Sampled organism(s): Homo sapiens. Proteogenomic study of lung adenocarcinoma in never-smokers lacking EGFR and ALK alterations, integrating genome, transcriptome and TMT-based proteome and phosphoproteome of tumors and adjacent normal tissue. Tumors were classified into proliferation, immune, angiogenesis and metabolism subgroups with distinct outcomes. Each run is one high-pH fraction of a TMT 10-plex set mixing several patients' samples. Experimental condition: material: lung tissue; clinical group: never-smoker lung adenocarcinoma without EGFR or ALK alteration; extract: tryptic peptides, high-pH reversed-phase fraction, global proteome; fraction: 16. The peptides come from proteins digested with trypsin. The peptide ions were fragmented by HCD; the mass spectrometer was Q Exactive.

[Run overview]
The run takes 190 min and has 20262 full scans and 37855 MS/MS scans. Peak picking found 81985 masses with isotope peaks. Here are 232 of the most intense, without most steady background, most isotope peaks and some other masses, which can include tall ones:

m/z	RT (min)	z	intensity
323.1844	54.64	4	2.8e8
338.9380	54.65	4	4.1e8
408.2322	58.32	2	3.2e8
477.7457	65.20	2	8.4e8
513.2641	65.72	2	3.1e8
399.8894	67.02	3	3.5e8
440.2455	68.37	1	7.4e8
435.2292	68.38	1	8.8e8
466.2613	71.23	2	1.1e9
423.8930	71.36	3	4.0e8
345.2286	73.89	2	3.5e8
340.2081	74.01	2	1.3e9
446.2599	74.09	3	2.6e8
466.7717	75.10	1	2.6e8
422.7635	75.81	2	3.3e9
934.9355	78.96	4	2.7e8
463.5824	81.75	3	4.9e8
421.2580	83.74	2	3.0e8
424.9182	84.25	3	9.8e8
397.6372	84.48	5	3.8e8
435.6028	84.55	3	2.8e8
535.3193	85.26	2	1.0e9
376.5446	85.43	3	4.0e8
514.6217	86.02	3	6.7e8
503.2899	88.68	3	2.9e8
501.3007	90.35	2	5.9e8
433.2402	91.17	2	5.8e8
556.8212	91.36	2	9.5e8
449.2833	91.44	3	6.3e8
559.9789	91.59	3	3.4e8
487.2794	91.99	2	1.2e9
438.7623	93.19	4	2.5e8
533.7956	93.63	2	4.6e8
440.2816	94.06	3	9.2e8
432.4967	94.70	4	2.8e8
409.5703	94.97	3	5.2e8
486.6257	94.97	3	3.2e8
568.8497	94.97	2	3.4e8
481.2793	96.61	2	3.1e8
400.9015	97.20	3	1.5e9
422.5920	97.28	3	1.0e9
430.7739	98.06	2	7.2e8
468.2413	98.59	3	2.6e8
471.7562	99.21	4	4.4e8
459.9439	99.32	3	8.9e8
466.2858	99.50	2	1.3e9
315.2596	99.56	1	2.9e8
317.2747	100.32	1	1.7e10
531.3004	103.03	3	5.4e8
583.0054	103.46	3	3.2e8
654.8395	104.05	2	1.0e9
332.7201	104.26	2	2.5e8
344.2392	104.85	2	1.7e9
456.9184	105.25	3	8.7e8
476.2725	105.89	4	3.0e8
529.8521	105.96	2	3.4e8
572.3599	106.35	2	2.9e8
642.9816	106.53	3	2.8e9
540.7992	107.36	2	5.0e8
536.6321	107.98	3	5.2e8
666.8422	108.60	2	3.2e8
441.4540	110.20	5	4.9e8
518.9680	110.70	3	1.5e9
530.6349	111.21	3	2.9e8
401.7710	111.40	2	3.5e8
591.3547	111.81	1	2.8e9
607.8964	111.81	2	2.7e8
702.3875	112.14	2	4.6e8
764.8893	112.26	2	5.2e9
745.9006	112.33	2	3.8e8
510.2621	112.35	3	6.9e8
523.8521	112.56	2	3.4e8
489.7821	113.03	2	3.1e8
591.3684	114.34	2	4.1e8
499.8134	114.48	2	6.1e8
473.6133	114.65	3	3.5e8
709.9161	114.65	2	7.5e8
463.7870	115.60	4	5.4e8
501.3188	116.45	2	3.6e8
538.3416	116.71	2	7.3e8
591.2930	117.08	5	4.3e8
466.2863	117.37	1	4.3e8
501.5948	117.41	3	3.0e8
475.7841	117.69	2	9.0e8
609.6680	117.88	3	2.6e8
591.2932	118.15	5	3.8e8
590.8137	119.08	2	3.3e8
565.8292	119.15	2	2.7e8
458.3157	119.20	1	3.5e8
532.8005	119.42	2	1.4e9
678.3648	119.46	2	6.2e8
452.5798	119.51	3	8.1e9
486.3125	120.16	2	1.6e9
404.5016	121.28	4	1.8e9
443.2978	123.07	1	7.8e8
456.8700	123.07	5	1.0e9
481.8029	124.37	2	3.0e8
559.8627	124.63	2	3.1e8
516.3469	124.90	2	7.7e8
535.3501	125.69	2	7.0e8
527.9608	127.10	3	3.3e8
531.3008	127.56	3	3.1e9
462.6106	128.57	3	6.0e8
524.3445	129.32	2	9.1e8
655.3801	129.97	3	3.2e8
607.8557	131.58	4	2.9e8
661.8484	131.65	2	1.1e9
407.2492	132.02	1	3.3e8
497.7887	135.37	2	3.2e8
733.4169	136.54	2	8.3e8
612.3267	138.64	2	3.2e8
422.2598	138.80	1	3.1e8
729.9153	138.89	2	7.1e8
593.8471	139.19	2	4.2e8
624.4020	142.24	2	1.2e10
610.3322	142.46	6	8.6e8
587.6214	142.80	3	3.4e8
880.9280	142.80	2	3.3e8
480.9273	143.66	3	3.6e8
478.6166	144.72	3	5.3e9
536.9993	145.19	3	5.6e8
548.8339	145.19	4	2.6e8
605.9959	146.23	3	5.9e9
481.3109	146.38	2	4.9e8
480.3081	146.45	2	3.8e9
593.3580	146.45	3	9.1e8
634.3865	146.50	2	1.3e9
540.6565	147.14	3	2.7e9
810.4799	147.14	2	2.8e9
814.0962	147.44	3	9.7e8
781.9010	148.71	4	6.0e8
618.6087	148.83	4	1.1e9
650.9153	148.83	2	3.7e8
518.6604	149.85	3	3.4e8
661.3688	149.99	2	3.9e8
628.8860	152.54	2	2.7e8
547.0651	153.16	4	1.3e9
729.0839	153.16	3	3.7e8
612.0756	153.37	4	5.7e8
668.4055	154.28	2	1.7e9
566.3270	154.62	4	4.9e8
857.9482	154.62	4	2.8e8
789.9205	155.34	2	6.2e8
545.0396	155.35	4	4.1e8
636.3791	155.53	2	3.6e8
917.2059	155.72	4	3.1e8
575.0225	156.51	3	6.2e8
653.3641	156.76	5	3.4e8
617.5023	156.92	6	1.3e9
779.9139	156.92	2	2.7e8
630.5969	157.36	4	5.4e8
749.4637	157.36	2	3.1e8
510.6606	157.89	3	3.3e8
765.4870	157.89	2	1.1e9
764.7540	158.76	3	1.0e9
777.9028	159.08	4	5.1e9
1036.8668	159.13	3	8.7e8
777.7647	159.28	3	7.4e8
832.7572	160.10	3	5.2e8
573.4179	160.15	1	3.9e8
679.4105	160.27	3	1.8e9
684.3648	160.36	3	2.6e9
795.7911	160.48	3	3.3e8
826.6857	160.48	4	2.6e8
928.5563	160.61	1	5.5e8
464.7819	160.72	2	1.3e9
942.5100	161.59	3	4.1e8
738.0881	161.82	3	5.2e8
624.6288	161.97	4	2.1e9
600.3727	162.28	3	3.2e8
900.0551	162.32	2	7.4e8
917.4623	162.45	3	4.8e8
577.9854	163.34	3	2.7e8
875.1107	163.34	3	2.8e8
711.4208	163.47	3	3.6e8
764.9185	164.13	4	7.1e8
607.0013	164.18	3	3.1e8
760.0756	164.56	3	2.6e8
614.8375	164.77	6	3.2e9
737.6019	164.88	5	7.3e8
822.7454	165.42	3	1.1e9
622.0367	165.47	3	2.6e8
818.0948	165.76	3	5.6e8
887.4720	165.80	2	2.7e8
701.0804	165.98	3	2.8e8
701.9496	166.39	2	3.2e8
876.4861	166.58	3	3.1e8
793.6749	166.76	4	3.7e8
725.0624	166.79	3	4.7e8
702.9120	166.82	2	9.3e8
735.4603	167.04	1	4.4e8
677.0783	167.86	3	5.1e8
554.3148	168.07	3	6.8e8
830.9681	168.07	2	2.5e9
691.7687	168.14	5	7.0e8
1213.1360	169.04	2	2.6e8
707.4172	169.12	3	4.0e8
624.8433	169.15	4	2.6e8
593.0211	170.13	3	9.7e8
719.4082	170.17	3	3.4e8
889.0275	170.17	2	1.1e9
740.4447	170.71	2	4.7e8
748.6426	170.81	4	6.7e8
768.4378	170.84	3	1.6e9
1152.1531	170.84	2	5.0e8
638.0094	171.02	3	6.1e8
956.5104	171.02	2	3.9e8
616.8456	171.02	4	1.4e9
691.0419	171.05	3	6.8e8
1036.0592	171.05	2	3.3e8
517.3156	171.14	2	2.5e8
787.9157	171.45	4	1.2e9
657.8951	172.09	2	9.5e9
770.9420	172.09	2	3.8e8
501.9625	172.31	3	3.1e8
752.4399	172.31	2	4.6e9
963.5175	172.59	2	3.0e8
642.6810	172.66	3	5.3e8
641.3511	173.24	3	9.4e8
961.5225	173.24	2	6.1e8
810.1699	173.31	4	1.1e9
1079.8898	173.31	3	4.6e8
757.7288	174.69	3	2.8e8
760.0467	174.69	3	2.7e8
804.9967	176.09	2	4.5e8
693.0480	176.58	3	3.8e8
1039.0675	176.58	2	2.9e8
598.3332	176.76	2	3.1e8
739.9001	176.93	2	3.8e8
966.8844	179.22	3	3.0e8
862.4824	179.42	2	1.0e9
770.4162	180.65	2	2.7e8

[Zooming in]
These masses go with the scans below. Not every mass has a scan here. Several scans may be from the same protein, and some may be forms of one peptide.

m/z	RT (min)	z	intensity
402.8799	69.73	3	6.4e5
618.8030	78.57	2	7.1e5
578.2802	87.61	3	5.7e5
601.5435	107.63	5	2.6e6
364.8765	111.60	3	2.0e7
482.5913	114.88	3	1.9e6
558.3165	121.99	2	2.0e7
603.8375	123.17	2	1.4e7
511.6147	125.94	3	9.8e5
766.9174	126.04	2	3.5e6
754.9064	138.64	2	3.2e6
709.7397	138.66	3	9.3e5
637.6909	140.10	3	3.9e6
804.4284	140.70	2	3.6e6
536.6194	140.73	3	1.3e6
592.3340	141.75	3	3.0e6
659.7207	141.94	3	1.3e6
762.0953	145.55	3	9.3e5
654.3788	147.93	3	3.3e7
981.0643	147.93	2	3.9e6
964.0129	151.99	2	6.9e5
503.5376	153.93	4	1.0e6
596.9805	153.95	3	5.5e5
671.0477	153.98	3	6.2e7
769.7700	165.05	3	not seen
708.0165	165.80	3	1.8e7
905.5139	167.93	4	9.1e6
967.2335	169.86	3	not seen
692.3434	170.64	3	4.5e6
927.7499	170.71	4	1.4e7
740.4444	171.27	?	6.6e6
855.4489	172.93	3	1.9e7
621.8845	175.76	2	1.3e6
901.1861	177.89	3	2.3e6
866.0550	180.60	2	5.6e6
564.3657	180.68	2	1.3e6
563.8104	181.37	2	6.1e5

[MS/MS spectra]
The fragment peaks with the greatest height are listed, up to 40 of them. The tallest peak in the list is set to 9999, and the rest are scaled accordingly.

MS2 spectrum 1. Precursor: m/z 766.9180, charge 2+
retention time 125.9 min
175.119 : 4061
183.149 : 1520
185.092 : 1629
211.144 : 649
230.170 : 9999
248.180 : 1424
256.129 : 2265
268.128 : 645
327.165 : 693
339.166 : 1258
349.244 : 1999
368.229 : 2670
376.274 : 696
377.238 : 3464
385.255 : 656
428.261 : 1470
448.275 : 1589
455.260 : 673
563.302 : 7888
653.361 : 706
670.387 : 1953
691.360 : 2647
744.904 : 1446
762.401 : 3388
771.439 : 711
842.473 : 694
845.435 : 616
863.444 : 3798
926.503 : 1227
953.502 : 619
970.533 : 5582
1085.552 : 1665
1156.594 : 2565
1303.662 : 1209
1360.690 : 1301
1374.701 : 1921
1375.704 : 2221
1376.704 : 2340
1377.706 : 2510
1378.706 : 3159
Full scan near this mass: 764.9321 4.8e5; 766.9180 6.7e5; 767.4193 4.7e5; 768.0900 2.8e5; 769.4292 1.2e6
Assignment: (tmt)-FADQATPTSPIR - secure, 99%
From: Filamin-A (FLNA, P21333)
Annotated peaks: y1 175.119; int(PI-CO) 183.149; int(SP) 185.092; int(PI) 211.144; tag ion 230.170; a1 349.244; y3-NH3 368.229; b1 377.238; y3 385.255; b2 448.275; y4-NH3 455.260; b3 563.302; y6-NH3 653.361; y6 670.387; b4 691.360; b5 762.401; y7 771.439; y8 842.473; b6-H2O 845.435; b6 863.444; y9-NH3 953.502; y9 970.533; y10 1085.552; y11 1156.594

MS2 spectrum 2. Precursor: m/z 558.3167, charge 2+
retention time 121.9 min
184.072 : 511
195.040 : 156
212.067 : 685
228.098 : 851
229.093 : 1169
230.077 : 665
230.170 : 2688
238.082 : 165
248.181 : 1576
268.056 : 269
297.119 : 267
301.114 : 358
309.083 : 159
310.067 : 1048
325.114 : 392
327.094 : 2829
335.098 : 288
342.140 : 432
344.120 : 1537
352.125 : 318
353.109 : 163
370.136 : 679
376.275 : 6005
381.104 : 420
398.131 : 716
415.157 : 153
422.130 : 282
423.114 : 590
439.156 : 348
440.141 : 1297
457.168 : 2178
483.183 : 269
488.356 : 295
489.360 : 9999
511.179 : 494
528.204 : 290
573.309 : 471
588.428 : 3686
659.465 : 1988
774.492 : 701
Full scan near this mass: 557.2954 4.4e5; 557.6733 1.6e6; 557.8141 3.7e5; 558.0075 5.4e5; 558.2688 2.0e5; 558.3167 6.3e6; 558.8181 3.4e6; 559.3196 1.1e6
Assignment: (ac)-ANNDAVLK(tmt) - secure, 99%
From: Aminoacyl tRNA synthase complex-interacting multifunctional protein 1 (AIMP1, Q12904)
Annotated peaks: b2 228.098; int(NN) 229.093; int(ND) 230.077; tag ion 230.170; int(NDA) 301.114; b3-NH3 325.114; b3 342.140; int(NND) 344.120; y1 376.275; int(NNDA) 415.157; b4-H2O 439.156; b4-NH3 440.141; b4 457.168; y2 489.360; b5-NH3 511.179; b5 528.204; y3 588.428; y4 659.465; y5 774.492

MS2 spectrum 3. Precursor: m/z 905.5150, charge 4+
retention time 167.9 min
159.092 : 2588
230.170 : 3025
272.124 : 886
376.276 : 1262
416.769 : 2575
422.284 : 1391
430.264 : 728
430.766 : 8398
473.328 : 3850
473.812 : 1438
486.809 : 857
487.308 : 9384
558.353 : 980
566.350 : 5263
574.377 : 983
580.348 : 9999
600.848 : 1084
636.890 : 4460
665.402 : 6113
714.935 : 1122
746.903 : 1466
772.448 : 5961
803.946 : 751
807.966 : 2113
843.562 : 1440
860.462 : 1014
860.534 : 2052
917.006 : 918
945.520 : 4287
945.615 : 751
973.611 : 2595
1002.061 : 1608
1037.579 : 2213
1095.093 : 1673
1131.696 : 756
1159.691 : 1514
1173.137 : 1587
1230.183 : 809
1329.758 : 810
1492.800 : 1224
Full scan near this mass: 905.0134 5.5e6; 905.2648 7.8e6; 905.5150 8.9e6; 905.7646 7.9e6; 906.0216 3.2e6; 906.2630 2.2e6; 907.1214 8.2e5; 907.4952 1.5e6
Assignment: (tmt)-K(tmt)GSELWLGVDALGLNIYEQNDRLTPK(tmt) as its M+2 isotope - secure, 99%
From: Moesin (MSN, P26038)
Annotated peaks: imm W 159.092; tag ion 230.170; int(GVD) 272.124; y1 376.276; y5 2+ 422.284; b4 2+ 430.766; y2 473.328; b5 2+ 487.308; y3 574.377; b6 2+ 580.348; y8 2+ 600.848; b7 2+ 636.890; b8 2+ 665.402; b9 2+ 714.935; y10 2+ 746.903; b10 2+ 772.448; b11 2+ 807.966; y5 843.562; y12 2+ 860.462; y13 2+ 917.006; y14 2+ 945.520; a5 945.615; b5 973.611; y15 2+ 1002.061; y16 2+ 1037.579; y17 2+ 1095.093; a6 1131.696; b6 1159.691; y19 2+ 1173.137; y10 1492.800

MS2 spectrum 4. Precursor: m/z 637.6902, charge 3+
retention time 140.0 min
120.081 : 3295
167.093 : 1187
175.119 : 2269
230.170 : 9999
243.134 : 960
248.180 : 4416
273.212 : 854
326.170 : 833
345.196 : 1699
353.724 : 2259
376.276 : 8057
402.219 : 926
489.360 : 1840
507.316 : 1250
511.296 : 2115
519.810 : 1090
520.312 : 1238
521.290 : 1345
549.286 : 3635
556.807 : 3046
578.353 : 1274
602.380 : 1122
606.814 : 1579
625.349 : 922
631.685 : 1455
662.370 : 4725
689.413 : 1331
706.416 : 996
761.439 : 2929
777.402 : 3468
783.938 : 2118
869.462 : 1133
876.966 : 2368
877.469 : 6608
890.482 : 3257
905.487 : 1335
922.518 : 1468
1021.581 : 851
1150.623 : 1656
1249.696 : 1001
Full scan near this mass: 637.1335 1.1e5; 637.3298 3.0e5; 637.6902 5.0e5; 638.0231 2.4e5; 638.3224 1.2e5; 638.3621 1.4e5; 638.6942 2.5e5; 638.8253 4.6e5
Assignment: (tmt)-DGFLVEVSESSRK(tmt) - secure, 99%
From: Active breakpoint cluster region-related protein (ABR, Q12979)
Annotated peaks: imm F 120.081; tag ion 230.170; b1 345.196; y4 2+ 353.724; y1 376.276; b2 402.219; y7 2+ 511.296; a3 521.290; b3 549.286; y3-NH3 602.380; y9 2+ 625.349; prec-H2O 3+ 631.685; b4 662.370; y4-NH3 689.413; b5 761.439; y12 2+ 783.938; b6 890.482; y6-NH3 905.487; y6 922.518; y7 1021.581; y8 1150.623; y9 1249.696

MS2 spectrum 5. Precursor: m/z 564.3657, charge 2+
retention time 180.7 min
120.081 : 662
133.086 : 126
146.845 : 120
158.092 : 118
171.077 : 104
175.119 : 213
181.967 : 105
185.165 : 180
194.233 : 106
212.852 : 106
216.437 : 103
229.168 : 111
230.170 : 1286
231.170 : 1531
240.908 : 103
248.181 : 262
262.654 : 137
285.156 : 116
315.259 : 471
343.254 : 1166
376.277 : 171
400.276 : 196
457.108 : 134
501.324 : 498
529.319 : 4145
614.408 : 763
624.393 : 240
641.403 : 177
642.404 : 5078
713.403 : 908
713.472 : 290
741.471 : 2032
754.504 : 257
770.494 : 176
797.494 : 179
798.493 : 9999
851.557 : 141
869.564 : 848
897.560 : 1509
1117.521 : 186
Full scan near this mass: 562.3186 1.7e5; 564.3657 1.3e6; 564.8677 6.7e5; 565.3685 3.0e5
Assignment: (tmt)-IGELVGVLV - secure, 99%
From: Unconventional myosin-Id (MYO1D, O94832)
Annotated peaks: tag ion 230.170; y2 231.170; a1 315.259; b1 343.254; b2 400.276; a3 501.324; b3 529.319; a4 614.408; b4-H2O 624.393; b4 642.404; a5 713.472; b5 741.471; a6 770.494; b6 798.493; a7 869.564; b7 897.560

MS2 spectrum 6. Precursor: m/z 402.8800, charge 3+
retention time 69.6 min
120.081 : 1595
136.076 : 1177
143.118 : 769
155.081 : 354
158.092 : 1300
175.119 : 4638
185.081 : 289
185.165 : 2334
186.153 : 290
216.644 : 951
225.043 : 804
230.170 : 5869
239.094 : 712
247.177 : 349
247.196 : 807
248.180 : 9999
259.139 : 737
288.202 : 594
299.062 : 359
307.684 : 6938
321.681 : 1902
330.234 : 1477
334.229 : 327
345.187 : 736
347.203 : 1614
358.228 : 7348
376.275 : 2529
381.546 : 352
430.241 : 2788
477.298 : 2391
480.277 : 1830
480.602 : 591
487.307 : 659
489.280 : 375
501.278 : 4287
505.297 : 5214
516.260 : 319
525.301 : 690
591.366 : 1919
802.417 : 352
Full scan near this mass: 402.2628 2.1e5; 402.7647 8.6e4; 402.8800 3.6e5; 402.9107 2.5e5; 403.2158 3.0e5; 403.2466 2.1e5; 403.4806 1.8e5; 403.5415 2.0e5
Assignment: (tmt)-QFHAM(ox)ATR - secure, 98%
From: Signal-induced proliferation-associated protein 1 (SIPA1, Q96FS4)
Annotated peaks: imm F 120.081; y1-NH3 158.092; y1 175.119; tag ion 230.170; y2-NH3 259.139; b3 2+ 321.681; a1 330.234; y3 347.203; b1 358.228; prec-CH4SO 3+ 381.546; y4-CH4SO 430.241; a2 477.298; y5-CH4SO 501.278; b2 505.297

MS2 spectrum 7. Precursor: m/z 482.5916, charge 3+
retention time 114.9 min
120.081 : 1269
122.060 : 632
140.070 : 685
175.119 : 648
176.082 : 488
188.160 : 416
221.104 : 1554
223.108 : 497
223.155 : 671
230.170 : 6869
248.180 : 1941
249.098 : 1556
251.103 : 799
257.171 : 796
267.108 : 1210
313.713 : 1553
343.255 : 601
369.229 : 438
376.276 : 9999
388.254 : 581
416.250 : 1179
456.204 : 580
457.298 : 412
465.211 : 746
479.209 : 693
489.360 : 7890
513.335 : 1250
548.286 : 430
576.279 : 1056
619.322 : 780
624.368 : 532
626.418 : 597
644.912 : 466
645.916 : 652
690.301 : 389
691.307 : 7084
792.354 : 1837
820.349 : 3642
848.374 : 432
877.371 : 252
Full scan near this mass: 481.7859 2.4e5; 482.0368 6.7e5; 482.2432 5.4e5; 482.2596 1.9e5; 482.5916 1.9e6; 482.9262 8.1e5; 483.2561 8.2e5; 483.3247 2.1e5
Assignment: (tmt)-WC(cam)N(deam)EHLK(tmt) - secure, 99%
From: Filamin-A (FLNA, P21333) (or a close relative)
Annotated peaks: tag ion 230.170; int(EH-H2O) 249.098; int(EH) 267.108; y3 2+ 313.713; y4-H2O 2+ 369.229; y1 376.276; a1 388.254; b1 416.250; b5 2+ 479.209; y2 489.360; a2 548.286; b2 576.279; y3 626.418; b3 691.307; a4 792.354; b4 820.349

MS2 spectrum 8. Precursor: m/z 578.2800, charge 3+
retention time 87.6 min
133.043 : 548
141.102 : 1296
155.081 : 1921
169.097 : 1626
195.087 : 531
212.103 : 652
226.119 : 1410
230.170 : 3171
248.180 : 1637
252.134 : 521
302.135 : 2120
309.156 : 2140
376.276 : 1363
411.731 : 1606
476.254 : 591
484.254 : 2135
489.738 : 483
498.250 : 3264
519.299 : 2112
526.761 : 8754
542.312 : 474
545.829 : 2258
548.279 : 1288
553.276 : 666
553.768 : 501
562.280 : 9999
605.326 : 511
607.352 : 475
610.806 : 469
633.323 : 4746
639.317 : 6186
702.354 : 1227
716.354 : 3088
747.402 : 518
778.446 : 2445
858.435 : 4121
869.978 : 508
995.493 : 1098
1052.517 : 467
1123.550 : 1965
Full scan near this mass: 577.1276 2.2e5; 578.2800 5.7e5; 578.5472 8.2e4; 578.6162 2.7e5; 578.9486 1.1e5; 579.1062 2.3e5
Assignment: (tmt)-ATC(cam)APQHGAPGPGPAD - secure, 99%
From: Filamin-A (FLNA, P21333)
Annotated peaks: imm C(cam) 133.043; int(AP-CO) 141.102; int(PG) 155.081; int(AP) 169.097; int(HG) 195.087; int(GPG) 212.103; int(PQ) 226.119; tag ion 230.170; int(PGP) 252.134; y3 302.135; int(PGPG) 309.156; b7-NH3 2+ 489.738; b7 2+ 498.250; b8 2+ 526.761; b9-H2O 2+ 553.276; b9-NH3 2+ 553.768; b3 562.280; a4 605.326; b10 2+ 610.806; b4 633.323; b11 2+ 639.317; b13 2+ 716.354; b6 858.435; b7 995.493; b8 1052.517; b9 1123.550

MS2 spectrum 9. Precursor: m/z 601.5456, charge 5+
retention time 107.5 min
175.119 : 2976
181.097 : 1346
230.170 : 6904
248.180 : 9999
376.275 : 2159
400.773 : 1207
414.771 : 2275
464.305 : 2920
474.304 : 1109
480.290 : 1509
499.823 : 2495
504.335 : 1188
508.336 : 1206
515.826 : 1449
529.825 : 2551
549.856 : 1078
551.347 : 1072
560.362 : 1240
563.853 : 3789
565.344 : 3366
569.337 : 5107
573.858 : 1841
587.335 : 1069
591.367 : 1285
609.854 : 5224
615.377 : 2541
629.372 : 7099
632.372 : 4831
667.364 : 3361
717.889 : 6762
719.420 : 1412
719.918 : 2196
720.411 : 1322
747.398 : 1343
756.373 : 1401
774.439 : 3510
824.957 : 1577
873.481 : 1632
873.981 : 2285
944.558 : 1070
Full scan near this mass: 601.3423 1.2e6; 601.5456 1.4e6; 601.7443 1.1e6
Assignment: (tmt)-MPSGK(tmt)VAQPTITDNK(tmt)DGTVTVR as its M+1 isotope - secure, 99%
From: Filamin-A (FLNA, P21333)
Annotated peaks: y1 175.119; tag ion 230.170; y4 474.304; b5 2+ 480.290; b6 2+ 529.825; b7 2+ 565.344; int(DNK(tmt)) 587.335; y9 2+ 609.854; b8 2+ 629.372; y6 632.372; y10 2+ 667.364; y11 2+ 717.889; b10-H2O 2+ 719.420; b10-H2O 2+ 13C 719.918; y7 747.398; y12 2+ 774.439; y13 2+ 824.957; y14 2+ 873.481; y14 2+ 13C 873.981

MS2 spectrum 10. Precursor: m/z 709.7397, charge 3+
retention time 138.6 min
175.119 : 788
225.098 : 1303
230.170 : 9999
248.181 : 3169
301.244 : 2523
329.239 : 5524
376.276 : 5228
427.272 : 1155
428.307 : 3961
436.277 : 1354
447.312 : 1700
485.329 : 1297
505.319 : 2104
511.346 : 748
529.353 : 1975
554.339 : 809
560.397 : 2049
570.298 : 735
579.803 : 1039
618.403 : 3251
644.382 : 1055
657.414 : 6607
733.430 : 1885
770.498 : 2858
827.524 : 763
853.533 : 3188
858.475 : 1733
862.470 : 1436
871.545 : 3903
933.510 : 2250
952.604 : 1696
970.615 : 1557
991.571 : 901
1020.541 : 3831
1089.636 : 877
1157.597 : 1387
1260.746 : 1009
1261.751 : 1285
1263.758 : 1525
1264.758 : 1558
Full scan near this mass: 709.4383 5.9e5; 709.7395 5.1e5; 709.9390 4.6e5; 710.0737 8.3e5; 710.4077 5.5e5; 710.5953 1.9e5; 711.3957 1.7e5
Assignment: (tmt)-VVTQITVHSAEDLEK(tmt) - secure, 99%
From: Calpain-6 (CAPN6, Q9Y6Q1)
Annotated peaks: int(HS) 225.098; tag ion 230.170; a1 301.244; b1 329.239; y1 376.276; b2 428.307; y2 505.319; b3-H2O 511.346; b3 529.353; b8 2+ 554.339; y8-H2O 2+ 570.298; y3 618.403; b4 657.414; y4 733.430; b5 770.498; b6-H2O 853.533; y5 862.470; b6 871.545; y6 933.510; b7-H2O 952.604; b7 970.615; y7 1020.541; y8 1157.597
Further peaks fit a co-eluting peptide: (tmt)-VVSEVDIAK(tmt), charge 2, m/z 709.44; its peaks: y2 447.312; y3 560.397; b4 644.382; b6 858.475; y8 1089.636

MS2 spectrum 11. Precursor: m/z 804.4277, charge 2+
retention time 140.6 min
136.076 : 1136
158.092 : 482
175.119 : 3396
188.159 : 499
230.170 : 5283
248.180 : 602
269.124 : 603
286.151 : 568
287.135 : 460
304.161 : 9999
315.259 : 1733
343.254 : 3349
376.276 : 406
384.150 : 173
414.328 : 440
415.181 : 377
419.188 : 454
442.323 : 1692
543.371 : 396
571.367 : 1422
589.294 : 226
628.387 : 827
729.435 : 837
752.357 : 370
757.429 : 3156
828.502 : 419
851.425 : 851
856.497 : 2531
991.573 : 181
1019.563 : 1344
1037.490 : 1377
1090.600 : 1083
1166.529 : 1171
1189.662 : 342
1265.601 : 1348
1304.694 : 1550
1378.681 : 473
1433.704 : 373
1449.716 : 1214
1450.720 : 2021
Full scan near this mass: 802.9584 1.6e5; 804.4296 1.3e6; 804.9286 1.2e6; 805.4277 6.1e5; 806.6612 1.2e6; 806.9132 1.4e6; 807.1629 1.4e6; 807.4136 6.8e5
Assignment: (tmt)-LVEGEVYAVDER - secure, 99%
From: Gamma-glutamylaminecyclotransferase (GGACT, Q9BVM4)
Annotated peaks: imm Y 136.076; y1-NH3 158.092; y1 175.119; tag ion 230.170; y2-H2O 286.151; y2-NH3 287.135; y2 304.161; a1 315.259; b1 343.254; a2 414.328; int(VEGE) 415.181; y3 419.188; b2 442.323; a3 543.371; b3 571.367; y5 589.294; b4 628.387; a5 729.435; y6 752.357; b5 757.429; a6 828.502; y7 851.425; b6 856.497; b7 1019.563; y9 1037.490; b8 1090.600; y10 1166.529; b9 1189.662; y11 1265.601; b10 1304.694

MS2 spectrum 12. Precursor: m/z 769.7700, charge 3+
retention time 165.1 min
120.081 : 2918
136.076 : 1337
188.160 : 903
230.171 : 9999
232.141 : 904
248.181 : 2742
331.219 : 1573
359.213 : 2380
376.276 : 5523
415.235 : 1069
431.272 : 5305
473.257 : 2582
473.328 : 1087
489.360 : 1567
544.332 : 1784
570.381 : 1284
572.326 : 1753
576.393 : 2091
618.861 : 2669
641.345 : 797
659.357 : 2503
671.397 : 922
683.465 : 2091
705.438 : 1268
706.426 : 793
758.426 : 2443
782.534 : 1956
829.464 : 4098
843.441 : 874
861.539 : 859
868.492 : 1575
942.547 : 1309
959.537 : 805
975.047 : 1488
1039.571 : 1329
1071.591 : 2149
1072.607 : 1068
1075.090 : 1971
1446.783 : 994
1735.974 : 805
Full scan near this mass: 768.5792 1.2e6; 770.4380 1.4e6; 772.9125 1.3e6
Assignment: (tmt)-ENVSVALEFLDRESIK(tmt) - secure, 99%
From: Filamin-A (FLNA, P21333) (or a close relative)
Annotated peaks: imm F 120.081; tag ion 230.171; a1 331.219; b1 359.213; y1 376.276; y5 2+ 431.272; b2 473.257; y2 489.360; a3 544.332; b3 572.326; y3 576.393; y8 2+ 618.861; b4-H2O 641.345; b4 659.357; y4 705.438; b5 758.426; b6 829.464; y5 861.539; y13 2+ 868.492; b7 942.547; y6-NH3 959.537; y15 2+ 975.047; b8 1071.591; y13 1735.974

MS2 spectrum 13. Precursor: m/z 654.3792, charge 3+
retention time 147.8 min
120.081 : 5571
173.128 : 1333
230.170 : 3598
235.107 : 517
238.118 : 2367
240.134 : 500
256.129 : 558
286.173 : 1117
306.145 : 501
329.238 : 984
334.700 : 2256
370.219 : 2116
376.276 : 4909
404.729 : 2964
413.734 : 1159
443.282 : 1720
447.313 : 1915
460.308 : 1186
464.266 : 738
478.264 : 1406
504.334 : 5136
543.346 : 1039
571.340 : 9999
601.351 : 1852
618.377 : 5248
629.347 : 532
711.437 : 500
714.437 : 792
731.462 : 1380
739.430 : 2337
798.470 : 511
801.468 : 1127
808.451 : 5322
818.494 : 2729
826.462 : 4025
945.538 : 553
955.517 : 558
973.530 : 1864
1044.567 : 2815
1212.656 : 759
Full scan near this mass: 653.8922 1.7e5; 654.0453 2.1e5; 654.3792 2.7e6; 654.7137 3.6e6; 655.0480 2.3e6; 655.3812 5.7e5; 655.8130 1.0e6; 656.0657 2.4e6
Assignment: (tmt)-VNQPASFAVSLNGAK(tmt) - secure, 99%
From: Filamin-A (FLNA, P21333)
Annotated peaks: imm F 120.081; tag ion 230.170; int(SF) 235.107; int(PAS-H2O) 238.118; int(PAS) 256.129; int(ASF) 306.145; b1 329.238; y1 376.276; b2 443.282; y2 447.313; y12 3+ 464.266; y3 504.334; a3 543.346; b3 571.340; y4-NH3 601.351; y4 618.377; a5 711.437; y5-NH3 714.437; y5 731.462; b5 739.430; a6 798.470; y6-NH3 801.468; b6-H2O 808.451; y6 818.494; b6 826.462; a7 945.538; b7-H2O 955.517; b7 973.530; b8 1044.567; b10-H2O 1212.656

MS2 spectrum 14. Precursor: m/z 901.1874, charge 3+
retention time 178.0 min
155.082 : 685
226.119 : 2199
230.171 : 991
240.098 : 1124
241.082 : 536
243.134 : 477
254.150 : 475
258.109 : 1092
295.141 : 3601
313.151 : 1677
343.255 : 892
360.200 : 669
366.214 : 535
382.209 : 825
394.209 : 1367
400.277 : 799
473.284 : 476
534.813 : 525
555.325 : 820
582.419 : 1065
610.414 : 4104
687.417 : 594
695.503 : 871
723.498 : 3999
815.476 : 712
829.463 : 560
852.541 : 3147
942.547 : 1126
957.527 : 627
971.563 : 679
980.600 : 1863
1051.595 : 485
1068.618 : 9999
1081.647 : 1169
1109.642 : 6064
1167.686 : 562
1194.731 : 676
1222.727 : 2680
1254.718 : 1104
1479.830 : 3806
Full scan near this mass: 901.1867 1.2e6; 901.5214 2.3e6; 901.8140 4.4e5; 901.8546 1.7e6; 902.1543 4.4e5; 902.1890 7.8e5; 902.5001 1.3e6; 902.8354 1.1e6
Assignment: (tmt)-LGPLLEQEIPQSVPGVQTLLGAGR - secure, 99%
From: PH-interacting protein (PHIP, Q8WWQ0)
Annotated peaks: int(GP) 155.082; int(PQ) 226.119; tag ion 230.171; int(EQ-H2O) 240.098; int(LE) 243.134; int(VPG) 254.150; int(EQ) 258.109; int(PQS-H2O) 295.141; int(PQS) 313.151; b1 343.255; y4 360.200; int(PGVQ) 382.209; b2 400.277; y5 473.284; y11 2+ 534.813; a4 582.419; b4 610.414; y7 687.417; a5 695.503; b5 723.498; y8 815.476; b6 852.541; y10 971.563; b7 980.600; y11-NH3 1051.595; y11 1068.618; a8 1081.647; b8 1109.642; y12 1167.686; a9 1194.731; b9 1222.727; y13 1254.718; y15 1479.830

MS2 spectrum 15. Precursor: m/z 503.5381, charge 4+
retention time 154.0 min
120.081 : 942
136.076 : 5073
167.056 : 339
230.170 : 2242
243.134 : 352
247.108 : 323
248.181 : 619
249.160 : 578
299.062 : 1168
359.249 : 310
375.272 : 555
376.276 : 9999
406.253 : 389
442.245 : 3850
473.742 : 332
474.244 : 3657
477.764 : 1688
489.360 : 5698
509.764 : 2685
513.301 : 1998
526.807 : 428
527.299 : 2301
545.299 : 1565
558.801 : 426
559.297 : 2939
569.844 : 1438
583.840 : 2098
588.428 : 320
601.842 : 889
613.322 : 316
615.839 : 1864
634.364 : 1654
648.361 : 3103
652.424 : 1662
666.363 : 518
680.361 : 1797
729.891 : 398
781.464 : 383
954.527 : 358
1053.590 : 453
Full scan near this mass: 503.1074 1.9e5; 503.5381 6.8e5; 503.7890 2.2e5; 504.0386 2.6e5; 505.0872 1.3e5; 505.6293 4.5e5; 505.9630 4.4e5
Assignment: (tmt)-GM(ox)LREDAVLEYLK(tmt) - secure, 99%
From: Moesin (MSN, P26038)
Annotated peaks: imm Y 136.076; tag ion 230.170; int(LE) 243.134; y1-NH3 359.249; y1 376.276; b6 2+ 474.244; y2 489.360; b7 2+ 509.764; b8 2+ 559.297; b9 2+ 615.839; y3 652.424; b10 2+ 680.361; y4 781.464; b7-CH4SO 954.527; b8-CH4SO 1053.590

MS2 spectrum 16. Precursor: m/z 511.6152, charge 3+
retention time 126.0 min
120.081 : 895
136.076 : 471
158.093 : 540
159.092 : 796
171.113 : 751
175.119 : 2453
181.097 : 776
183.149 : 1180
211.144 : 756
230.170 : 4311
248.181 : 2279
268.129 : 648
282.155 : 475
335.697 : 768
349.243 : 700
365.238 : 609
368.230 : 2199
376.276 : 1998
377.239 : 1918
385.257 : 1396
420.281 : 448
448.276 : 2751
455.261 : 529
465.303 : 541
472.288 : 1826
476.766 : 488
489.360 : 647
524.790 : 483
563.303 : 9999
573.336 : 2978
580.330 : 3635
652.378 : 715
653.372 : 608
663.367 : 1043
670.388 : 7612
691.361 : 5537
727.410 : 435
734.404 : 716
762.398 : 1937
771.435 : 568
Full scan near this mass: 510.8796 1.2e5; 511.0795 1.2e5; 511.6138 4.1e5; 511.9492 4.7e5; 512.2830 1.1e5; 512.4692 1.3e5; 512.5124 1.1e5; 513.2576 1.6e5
The same neutral mass as scan 1, in a different charge state and at about the same time. Recurring here: that scan's b2, b3, b4, b5, y1, y3, y6 and y7.
Assignment: (tmt)-FADQATPTSPIR - secure, 99%
From: Filamin-A (FLNA, P21333)
Annotated peaks: imm F 120.081; y1-NH3 158.093; y1 175.119; int(PI-CO) 183.149; int(PI) 211.144; tag ion 230.170; y6 2+ 335.697; a1 349.243; y3-NH3 368.230; b1 377.239; y3 385.257; a2 420.281; b2 448.276; y4-NH3 455.261; y4 472.288; y9-H2O 2+ 476.766; b3 563.303; y5 573.336; y6-H2O 652.378; a4 663.367; y6 670.388; b4 691.361; a5 734.404; b5 762.398; y7 771.435

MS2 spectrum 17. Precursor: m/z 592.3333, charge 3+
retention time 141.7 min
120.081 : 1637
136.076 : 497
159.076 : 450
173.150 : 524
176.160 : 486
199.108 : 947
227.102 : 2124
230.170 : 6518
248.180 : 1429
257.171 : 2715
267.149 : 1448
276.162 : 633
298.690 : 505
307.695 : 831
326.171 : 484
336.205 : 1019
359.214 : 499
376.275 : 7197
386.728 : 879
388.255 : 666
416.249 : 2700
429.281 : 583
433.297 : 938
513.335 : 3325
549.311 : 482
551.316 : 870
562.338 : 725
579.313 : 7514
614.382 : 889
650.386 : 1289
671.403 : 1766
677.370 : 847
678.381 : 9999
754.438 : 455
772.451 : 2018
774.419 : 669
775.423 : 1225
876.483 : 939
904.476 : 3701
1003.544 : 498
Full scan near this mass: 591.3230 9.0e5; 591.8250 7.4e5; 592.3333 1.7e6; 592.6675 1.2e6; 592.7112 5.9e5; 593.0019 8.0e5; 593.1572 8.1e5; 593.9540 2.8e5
Assignment: (tmt)-WYVPEVTGTHK(tmt) - secure, 99%
From: Filamin-A (FLNA, P21333)
Annotated peaks: imm Y 136.076; int(TG) 159.076; int(PE-CO) 199.108; int(PE) 227.102; tag ion 230.170; y2 2+ 257.171; y3-H2O 2+ 298.690; y3 2+ 307.695; int(VPE) 326.171; y4 2+ 336.205; y1 376.275; y5 2+ 386.728; a1 388.255; b1 416.249; y2 513.335; y8 2+ 549.311; a2 551.316; b2 579.313; y3 614.382; a3 650.386; y4 671.403; b3 678.381; y5-H2O 754.438; y5 772.451; a5 876.483; b5 904.476; b6 1003.544

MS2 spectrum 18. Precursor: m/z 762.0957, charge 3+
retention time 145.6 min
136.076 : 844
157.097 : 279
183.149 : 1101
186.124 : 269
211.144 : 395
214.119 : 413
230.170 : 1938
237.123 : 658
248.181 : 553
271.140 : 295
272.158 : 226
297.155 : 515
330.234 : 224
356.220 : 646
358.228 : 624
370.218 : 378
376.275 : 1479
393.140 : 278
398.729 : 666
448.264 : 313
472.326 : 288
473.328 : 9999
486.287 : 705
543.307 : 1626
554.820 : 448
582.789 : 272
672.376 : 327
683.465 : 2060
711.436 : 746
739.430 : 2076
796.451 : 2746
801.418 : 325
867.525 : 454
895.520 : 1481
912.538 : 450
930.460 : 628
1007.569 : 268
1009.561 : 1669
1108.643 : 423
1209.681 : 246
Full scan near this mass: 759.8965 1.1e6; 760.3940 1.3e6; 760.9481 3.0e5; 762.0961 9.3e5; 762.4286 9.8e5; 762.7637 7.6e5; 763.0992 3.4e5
Assignment: (tmt)-QQGPVGVNVTYGGDPIPK(tmt) - secure, 99%
From: Filamin-A (FLNA, P21333)
Annotated peaks: imm Y 136.076; int(VG) 157.097; int(PI-CO) 183.149; int(VN-CO) 186.124; int(PI) 211.144; int(VN) 214.119; tag ion 230.170; int(GVN) 271.140; a1 330.234; b1 358.228; y1 376.275; int(YGGD) 393.140; y2 473.328; b2 486.287; b3 543.307; y4 683.465; a5 711.436; b5 739.430; b6 796.451; a7 867.525; b7 895.520; y7 912.538; b8 1009.561; b10 1209.681

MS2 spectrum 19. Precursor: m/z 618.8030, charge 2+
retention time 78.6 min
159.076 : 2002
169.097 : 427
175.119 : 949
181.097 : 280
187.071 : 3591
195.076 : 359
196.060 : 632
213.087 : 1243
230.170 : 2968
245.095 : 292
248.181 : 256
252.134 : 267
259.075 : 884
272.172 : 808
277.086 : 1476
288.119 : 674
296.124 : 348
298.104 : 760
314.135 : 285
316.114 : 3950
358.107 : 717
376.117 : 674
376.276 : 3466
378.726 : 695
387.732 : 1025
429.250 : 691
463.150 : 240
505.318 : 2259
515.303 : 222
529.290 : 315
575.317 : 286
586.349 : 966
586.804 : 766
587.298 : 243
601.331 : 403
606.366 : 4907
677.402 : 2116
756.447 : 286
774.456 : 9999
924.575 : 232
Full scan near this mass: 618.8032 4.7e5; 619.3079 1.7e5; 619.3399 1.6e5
Assignment: DAEM(ox)PATEK(tmt) - secure, 99%
From: Filamin-A (FLNA, P21333)
Annotated peaks: a2 159.076; int(PA) 169.097; b2 187.071; tag ion 230.170; int(M(ox)P) 245.095; int(EM(ox)-H2O) 259.075; int(EM(ox)) 277.086; a3 288.119; b3-H2O 298.104; b3 316.114; y1 376.276; y5-H2O 2+ 378.726; y5 2+ 387.732; b4 463.150; y2 505.318; prec-CH4SO 2+ 586.804; y3 606.366; y4 677.402; y5-H2O 756.447; y5 774.456

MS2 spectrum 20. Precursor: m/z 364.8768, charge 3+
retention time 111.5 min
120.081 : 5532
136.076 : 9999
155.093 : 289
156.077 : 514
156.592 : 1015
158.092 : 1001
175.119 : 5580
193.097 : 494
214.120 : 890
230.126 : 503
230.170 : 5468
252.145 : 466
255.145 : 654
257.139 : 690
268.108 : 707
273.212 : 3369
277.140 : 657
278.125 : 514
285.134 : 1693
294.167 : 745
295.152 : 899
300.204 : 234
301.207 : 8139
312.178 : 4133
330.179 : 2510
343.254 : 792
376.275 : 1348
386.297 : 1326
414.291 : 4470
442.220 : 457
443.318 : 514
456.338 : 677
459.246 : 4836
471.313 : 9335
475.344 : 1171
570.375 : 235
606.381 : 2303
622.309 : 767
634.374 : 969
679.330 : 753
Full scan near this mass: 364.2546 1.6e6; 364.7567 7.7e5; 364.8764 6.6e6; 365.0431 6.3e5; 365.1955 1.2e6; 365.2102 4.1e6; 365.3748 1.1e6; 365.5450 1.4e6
Assignment: (tmt)-ALGYFHR - secure, 99%
From: Regulator of microtubule dynamics protein 1 (RMDN1, Q96DB5)
Annotated peaks: imm F 120.081; imm Y 136.076; y2 2+ 156.592; y1-NH3 158.092; y1 175.119; y3 2+ 230.126; tag ion 230.170; int(FH-CO) 257.139; a1 273.212; int(FH) 285.134; y2-H2O 294.167; y2-NH3 295.152; b1 301.207; y2 312.178; a2 386.297; b2 414.291; y3-NH3 442.220; a3 443.318; y3 459.246; b3 471.313; a4 606.381; y4 622.309; b4 634.374; y5 679.330

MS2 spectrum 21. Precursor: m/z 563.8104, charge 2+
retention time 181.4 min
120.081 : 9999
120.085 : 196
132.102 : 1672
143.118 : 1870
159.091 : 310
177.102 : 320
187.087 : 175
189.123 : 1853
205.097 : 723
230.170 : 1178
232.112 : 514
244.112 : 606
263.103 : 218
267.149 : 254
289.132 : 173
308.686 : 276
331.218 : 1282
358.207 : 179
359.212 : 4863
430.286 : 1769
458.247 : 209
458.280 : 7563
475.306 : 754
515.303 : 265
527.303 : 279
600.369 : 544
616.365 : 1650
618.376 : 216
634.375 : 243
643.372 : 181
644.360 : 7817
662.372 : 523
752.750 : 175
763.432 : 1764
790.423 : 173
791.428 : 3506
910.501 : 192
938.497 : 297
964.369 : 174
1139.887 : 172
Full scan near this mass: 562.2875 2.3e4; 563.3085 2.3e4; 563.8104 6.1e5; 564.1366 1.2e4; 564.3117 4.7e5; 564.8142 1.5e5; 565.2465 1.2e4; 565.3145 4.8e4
Assignment: (tmt)-EVWFFGL - secure, 98%
From: Moesin (MSN, P26038) (or a close relative)
Annotated peaks: imm F 120.081; y1 132.102; imm W 159.091; int(FG-CO) 177.102; y2 189.123; int(FG) 205.097; tag ion 230.170; a1 331.218; b1 359.212; a2 430.286; b2 458.280; a3 616.365; b3 644.360; a4 763.432; b4 791.428; a5 910.501; b5 938.497

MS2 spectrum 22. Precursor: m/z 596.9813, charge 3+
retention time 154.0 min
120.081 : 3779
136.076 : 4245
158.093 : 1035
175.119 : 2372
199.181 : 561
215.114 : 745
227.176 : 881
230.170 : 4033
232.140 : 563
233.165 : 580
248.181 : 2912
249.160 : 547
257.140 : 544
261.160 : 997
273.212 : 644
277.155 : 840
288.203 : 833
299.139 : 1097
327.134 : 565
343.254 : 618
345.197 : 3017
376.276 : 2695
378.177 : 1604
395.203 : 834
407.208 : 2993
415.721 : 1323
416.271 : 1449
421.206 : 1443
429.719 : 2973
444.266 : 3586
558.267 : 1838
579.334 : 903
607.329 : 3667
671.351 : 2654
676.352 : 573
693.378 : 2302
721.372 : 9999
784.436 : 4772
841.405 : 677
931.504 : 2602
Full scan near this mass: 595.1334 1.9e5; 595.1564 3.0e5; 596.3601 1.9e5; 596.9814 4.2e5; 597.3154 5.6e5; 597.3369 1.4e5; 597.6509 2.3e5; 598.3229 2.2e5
Assignment: (tmt)-DVYNHFLLYYGR - secure, 99%
From: Transcription elongation factor SPT6 (SUPT6H, Q7KZ85)
Annotated peaks: imm F 120.081; imm Y 136.076; y1-NH3 158.093; y1 175.119; int(LL-CO) 199.181; y2-NH3 215.114; int(LL) 227.176; tag ion 230.170; y2 232.140; int(FL-CO) 233.165; int(LY-CO) 249.160; int(FL) 261.160; int(LY) 277.155; int(YY-CO) 299.139; int(YY) 327.134; b1 345.197; y3-NH3 378.177; y3 395.203; a2 416.271; b5-NH3 2+ 421.206; b5 2+ 429.719; b2 444.266; y4 558.267; a3 579.334; b3 607.329; y5 671.351; a4 693.378; b4 721.372; y6 784.436; b5-NH3 841.405; y7 931.504

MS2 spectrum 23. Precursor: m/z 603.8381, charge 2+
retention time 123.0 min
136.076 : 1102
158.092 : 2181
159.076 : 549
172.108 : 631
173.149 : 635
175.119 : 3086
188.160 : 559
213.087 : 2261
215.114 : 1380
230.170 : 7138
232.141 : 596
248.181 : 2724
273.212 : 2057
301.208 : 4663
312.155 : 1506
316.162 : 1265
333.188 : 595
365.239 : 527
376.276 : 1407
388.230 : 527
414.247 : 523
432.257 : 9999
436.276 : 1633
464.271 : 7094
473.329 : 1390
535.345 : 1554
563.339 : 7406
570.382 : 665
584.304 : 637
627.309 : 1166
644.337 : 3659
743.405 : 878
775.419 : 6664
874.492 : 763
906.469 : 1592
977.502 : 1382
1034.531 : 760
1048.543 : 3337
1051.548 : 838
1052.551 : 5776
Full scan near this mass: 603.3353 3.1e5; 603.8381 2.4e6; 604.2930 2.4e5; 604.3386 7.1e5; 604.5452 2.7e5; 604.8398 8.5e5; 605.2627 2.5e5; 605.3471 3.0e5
Assignment: (tmt)-AYVPDVTGR - secure, 99%
From: Filamin-A (FLNA, P21333)
Annotated peaks: imm Y 136.076; y1-NH3 158.092; int(TG) 159.076; y1 175.119; int(PD) 213.087; y2-NH3 215.114; tag ion 230.170; y2 232.141; a1 273.212; b1 301.208; int(VPD) 312.155; y3-NH3 316.162; y3 333.188; y4-H2O 414.247; y4 432.257; a2 436.276; b2 464.271; a3 535.345; b3 563.339; y6-NH3 627.309; y6 644.337; y7 743.405; b5 775.419; b6 874.492; y8 906.469

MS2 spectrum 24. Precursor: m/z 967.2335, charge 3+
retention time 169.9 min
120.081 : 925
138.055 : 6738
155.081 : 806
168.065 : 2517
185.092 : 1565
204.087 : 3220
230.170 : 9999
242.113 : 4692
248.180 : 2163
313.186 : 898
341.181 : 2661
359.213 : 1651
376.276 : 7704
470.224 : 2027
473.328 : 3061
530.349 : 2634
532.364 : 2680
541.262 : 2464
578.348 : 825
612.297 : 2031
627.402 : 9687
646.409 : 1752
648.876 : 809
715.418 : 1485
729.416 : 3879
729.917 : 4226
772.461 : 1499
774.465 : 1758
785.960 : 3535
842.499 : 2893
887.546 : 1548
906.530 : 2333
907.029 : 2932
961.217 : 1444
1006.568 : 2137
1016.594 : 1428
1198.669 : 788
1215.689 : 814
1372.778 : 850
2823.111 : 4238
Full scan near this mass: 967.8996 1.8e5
Assignment: (tmt)-EIEELK(tmt)QELIQAEIQNGVK(tmt) as its M+1 isotope - secure, 98%
From: Aminoacyl tRNA synthase complex-interacting multifunctional protein 1 (AIMP1, Q12904)
Annotated peaks: tag ion 230.170; int(IQA) 313.186; b1 359.213; y1 376.276; y3 532.364; y4 646.409; b8 2+ 729.416; b8 2+ 13C 729.917; y5 774.465; b9 2+ 785.960; b10 2+ 842.499; y6 887.546; b11 2+ 906.530; b11 2+ 13C 907.029; prec-NH3 3+ 961.217; b13 2+ 1006.568; y7 1016.594; y9-NH3 1198.669; y9 1215.689

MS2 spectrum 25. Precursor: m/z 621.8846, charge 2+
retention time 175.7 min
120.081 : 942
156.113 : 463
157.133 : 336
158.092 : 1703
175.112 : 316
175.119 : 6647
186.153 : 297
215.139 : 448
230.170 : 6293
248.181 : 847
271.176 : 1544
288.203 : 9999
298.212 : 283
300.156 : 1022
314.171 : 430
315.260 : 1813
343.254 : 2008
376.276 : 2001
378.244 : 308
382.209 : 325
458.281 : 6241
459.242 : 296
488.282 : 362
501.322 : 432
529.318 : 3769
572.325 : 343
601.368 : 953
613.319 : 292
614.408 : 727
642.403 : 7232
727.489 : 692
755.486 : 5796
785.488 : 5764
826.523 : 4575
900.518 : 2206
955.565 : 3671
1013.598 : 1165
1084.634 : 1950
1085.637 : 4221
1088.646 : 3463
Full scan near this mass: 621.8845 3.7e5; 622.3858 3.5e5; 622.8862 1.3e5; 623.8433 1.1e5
Assignment: (tmt)-LDALLAELR - secure, 99%
From: Beta-1,3-galactosyltransferase 6 (B3GALT6, Q96L58)
Annotated peaks: y1-NH3 158.092; y1 175.119; tag ion 230.170; y2-NH3 271.176; y2 288.203; int(ALL) 298.212; int(DAL) 300.156; int(LAE) 314.171; a1 315.260; b1 343.254; b2 458.281; y4 488.282; a3 501.322; b3 529.318; y5 601.368; a4 614.408; b4 642.403; a5 727.489; b5 755.486; y7 785.488; b6 826.523; y8 900.518; b7 955.565

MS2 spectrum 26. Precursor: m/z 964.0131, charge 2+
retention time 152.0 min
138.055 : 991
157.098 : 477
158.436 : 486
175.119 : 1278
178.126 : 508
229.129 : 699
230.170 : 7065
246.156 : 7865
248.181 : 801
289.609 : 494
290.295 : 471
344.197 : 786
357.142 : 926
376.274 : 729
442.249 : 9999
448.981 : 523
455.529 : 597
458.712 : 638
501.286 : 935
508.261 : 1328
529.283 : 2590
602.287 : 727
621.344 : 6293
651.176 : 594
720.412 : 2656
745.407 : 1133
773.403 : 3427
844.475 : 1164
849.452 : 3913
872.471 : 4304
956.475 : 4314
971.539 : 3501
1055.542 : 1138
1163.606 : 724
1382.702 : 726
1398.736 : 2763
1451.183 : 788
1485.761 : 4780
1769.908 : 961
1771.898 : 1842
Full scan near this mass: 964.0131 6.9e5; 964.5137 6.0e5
Assignment: (tmt)-PDSPFVVPVASPSGDAR - secure, 99%
From: Filamin-A (FLNA, P21333)
Annotated peaks: y1 175.119; y2-NH3 229.129; tag ion 230.170; y2 246.156; int(PFV) 344.197; int(PSGD) 357.142; b2 442.249; a3 501.286; b3 529.283; y6 602.287; a5 745.407; b5 773.403; a6 844.475; b6 872.471; y10 956.475; b7 971.539; y11 1055.542; y14 1398.736; y15 1485.761

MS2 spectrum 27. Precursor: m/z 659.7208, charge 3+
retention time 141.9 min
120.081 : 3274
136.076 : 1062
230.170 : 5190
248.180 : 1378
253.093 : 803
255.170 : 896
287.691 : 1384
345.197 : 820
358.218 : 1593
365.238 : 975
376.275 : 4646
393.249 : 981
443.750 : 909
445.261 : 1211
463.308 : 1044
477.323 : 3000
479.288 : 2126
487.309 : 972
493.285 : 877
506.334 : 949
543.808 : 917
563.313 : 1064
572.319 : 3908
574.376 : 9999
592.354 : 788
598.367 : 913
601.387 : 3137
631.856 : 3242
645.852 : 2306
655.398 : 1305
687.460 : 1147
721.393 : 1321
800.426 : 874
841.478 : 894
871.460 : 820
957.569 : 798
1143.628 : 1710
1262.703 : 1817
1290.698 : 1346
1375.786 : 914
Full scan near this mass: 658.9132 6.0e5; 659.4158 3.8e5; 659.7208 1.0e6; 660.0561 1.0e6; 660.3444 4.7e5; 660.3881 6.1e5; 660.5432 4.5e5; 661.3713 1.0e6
Assignment: (tmt)-TRLDNGVTGFIPTK(tmt) - secure, 99%
From: Transcription elongation factor SPT6 (SUPT6H, Q7KZ85)
Annotated peaks: imm F 120.081; tag ion 230.170; y3 2+ 287.691; b4 2+ 358.218; y1 376.275; b6 2+ 443.750; y2 477.323; b7 2+ 493.285; b8 2+ 543.808; b9-H2O 2+ 563.313; b9 2+ 572.319; y3 574.376; b10 2+ 645.852; y4 687.460; b9 1143.628; a10 1262.703; b10 1290.698

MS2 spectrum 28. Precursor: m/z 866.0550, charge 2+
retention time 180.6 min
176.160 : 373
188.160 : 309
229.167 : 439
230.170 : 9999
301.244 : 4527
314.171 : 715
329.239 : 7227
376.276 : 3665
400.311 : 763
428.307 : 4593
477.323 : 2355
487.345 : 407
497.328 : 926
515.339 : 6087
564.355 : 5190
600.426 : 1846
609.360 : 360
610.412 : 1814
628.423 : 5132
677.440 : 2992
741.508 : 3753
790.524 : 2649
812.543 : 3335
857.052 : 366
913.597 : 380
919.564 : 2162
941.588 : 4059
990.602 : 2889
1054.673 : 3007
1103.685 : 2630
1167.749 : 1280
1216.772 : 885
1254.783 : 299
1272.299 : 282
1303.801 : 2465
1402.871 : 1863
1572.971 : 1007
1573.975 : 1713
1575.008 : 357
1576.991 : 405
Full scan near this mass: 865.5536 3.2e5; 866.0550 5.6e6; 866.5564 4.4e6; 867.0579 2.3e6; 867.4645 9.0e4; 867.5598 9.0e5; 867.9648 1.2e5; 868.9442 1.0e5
Assignment: (tmt)-VVSIIAELLSTK(tmt) - secure, 99%
From: Unconventional myosin-Id (MYO1D, O94832)
Annotated peaks: tag ion 230.170; a1 301.244; int(IAE) 314.171; b1 329.239; y1 376.276; a2 400.311; b2 428.307; y2 477.323; a3 487.345; b3-H2O 497.328; b3 515.339; y3 564.355; a4 600.426; b4-H2O 610.412; b4 628.423; y4 677.440; b5 741.508; y5 790.524; b6 812.543; prec-H2O 2+ 857.052; a7 913.597; y6 919.564; b7 941.588; y7 990.602; b8 1054.673; y8 1103.685; b9 1167.749; y9 1216.772; b10 1254.783; y10 1303.801; y11 1402.871

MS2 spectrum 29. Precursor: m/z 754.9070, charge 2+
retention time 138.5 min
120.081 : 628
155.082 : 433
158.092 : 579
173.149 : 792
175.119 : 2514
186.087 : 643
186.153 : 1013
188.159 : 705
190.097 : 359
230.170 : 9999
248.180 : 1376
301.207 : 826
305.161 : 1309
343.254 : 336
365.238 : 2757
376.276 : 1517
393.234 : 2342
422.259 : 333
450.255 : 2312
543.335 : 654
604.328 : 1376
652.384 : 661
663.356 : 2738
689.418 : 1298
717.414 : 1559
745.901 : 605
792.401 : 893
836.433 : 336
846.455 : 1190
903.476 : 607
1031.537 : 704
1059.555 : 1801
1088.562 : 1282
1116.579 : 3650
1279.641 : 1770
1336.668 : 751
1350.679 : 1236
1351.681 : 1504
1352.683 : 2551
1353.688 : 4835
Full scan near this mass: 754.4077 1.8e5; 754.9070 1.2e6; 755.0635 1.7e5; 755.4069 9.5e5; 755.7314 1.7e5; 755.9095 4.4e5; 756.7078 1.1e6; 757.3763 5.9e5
Assignment: (tmt)-YGPGIEGQGVFR - secure, 99%
From: Filamin-A (FLNA, P21333)
Annotated peaks: imm F 120.081; int(GP) 155.082; y1-NH3 158.092; y1 175.119; int(GQ) 186.087; tag ion 230.170; y2-NH3 305.161; a1 365.238; b1 393.234; a2 422.259; b2 450.255; b4 604.328; y6 663.356; a5 689.418; b5 717.414; prec-H2O 2+ 745.901; y7 792.401; b6 846.455; b7 903.476; b8 1031.537; y10 1059.555; b9 1088.562; y11 1116.579

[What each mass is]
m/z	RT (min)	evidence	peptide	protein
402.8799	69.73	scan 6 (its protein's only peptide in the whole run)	(tmt)-QFHAM(ox)ATR	SIPA1 (rests on one peptide)
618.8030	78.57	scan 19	DAEM(ox)PATEK(tmt)	FLNA
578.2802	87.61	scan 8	(tmt)-ATC(cam)APQHGAPGPGPAD	FLNA
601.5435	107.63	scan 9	(tmt)-MPSGK(tmt)VAQPTITDNK(tmt)DGTVTVR as its M+1 isotope	FLNA
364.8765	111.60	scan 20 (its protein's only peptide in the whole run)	(tmt)-ALGYFHR	RMDN1 (rests on one peptide)
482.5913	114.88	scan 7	(tmt)-WC(cam)N(deam)EHLK(tmt)	FLNA (or a close relative)
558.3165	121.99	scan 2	(ac)-ANNDAVLK(tmt)	AIMP1
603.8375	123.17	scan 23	(tmt)-AYVPDVTGR	FLNA
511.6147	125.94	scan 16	(tmt)-FADQATPTSPIR	FLNA
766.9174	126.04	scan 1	(tmt)-FADQATPTSPIR	FLNA
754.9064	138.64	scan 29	(tmt)-YGPGIEGQGVFR	FLNA
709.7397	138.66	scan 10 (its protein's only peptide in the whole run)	(tmt)-VVTQITVHSAEDLEK(tmt)	CAPN6 (rests on one peptide)
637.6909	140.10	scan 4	(tmt)-DGFLVEVSESSRK(tmt)	ABR
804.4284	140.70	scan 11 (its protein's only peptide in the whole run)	(tmt)-LVEGEVYAVDER	GGACT (rests on one peptide)
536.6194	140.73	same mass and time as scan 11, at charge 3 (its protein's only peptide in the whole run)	(tmt)-LVEGEVYAVDER	GGACT (rests on one peptide)
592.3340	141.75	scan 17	(tmt)-WYVPEVTGTHK(tmt)	FLNA
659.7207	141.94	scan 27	(tmt)-TRLDNGVTGFIPTK(tmt)	SUPT6H
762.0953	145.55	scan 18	(tmt)-QQGPVGVNVTYGGDPIPK(tmt)	FLNA
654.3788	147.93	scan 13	(tmt)-VNQPASFAVSLNGAK(tmt)	FLNA
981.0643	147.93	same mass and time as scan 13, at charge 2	(tmt)-VNQPASFAVSLNGAK(tmt)	FLNA
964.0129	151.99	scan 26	(tmt)-PDSPFVVPVASPSGDAR	FLNA
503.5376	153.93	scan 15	(tmt)-GM(ox)LREDAVLEYLK(tmt)	MSN
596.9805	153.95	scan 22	(tmt)-DVYNHFLLYYGR	SUPT6H
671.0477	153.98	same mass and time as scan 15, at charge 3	(tmt)-GM(ox)LREDAVLEYLK(tmt)	MSN
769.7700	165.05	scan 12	(tmt)-ENVSVALEFLDRESIK(tmt)	FLNA (or a close relative)
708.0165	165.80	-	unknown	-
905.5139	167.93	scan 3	(tmt)-K(tmt)GSELWLGVDALGLNIYEQNDRLTPK(tmt) as its M+2 isotope	MSN
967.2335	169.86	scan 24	(tmt)-EIEELK(tmt)QELIQAEIQNGVK(tmt) as its M+1 isotope	AIMP1
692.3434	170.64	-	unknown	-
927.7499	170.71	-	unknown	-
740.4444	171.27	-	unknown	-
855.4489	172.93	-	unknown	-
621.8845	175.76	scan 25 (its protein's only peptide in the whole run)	(tmt)-LDALLAELR	B3GALT6 (rests on one peptide)
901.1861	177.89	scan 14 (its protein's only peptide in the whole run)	(tmt)-LGPLLEQEIPQSVPGVQTLLGAGR	PHIP (rests on one peptide)
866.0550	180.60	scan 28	(tmt)-VVSIIAELLSTK(tmt)	MYO1D
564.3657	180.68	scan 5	(tmt)-IGELVGVLV	MYO1D
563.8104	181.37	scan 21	(tmt)-EVWFFGL	MSN (or a close relative)

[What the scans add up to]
- Scans 1, 7, 8, 9, 12, 13, 16, 17, 18, 19, 23, 26 and 29: 12 peptides of Filamin-A (FLNA, P21333). These scans cover residues 25-33, 52-58, 105-120, 345-355, 852-863, 941-958, 1261-1272, 1607-1615, 1810-1831, 2317-2333, 2347-2361 and 2541-2556 of its 2647 residues. 2 of the peptides could also come from a close relative.
- Scans 2 and 24: 2 peptides of Aminoacyl tRNA synthase complex-interacting multifunctional protein 1 (AIMP1, Q12904). These scans cover residues 2-9 and 58-76 of its 312 residues.
- Scans 3, 15 and 21: 3 peptides of Moesin (MSN, P26038). These scans cover residues 41-47, 181-193 and 212-237 of its 577 residues. 1 of the peptides could also come from a close relative.
- Scans 5 and 28: 2 peptides of Unconventional myosin-Id (MYO1D, O94832). These scans cover residues 296-307 and 942-950 of its 1006 residues.
- Scans 22 and 27: 2 peptides of Transcription elongation factor SPT6 (SUPT6H, Q7KZ85). These scans cover residues 462-473 and 1230-1243 of its 1726 residues.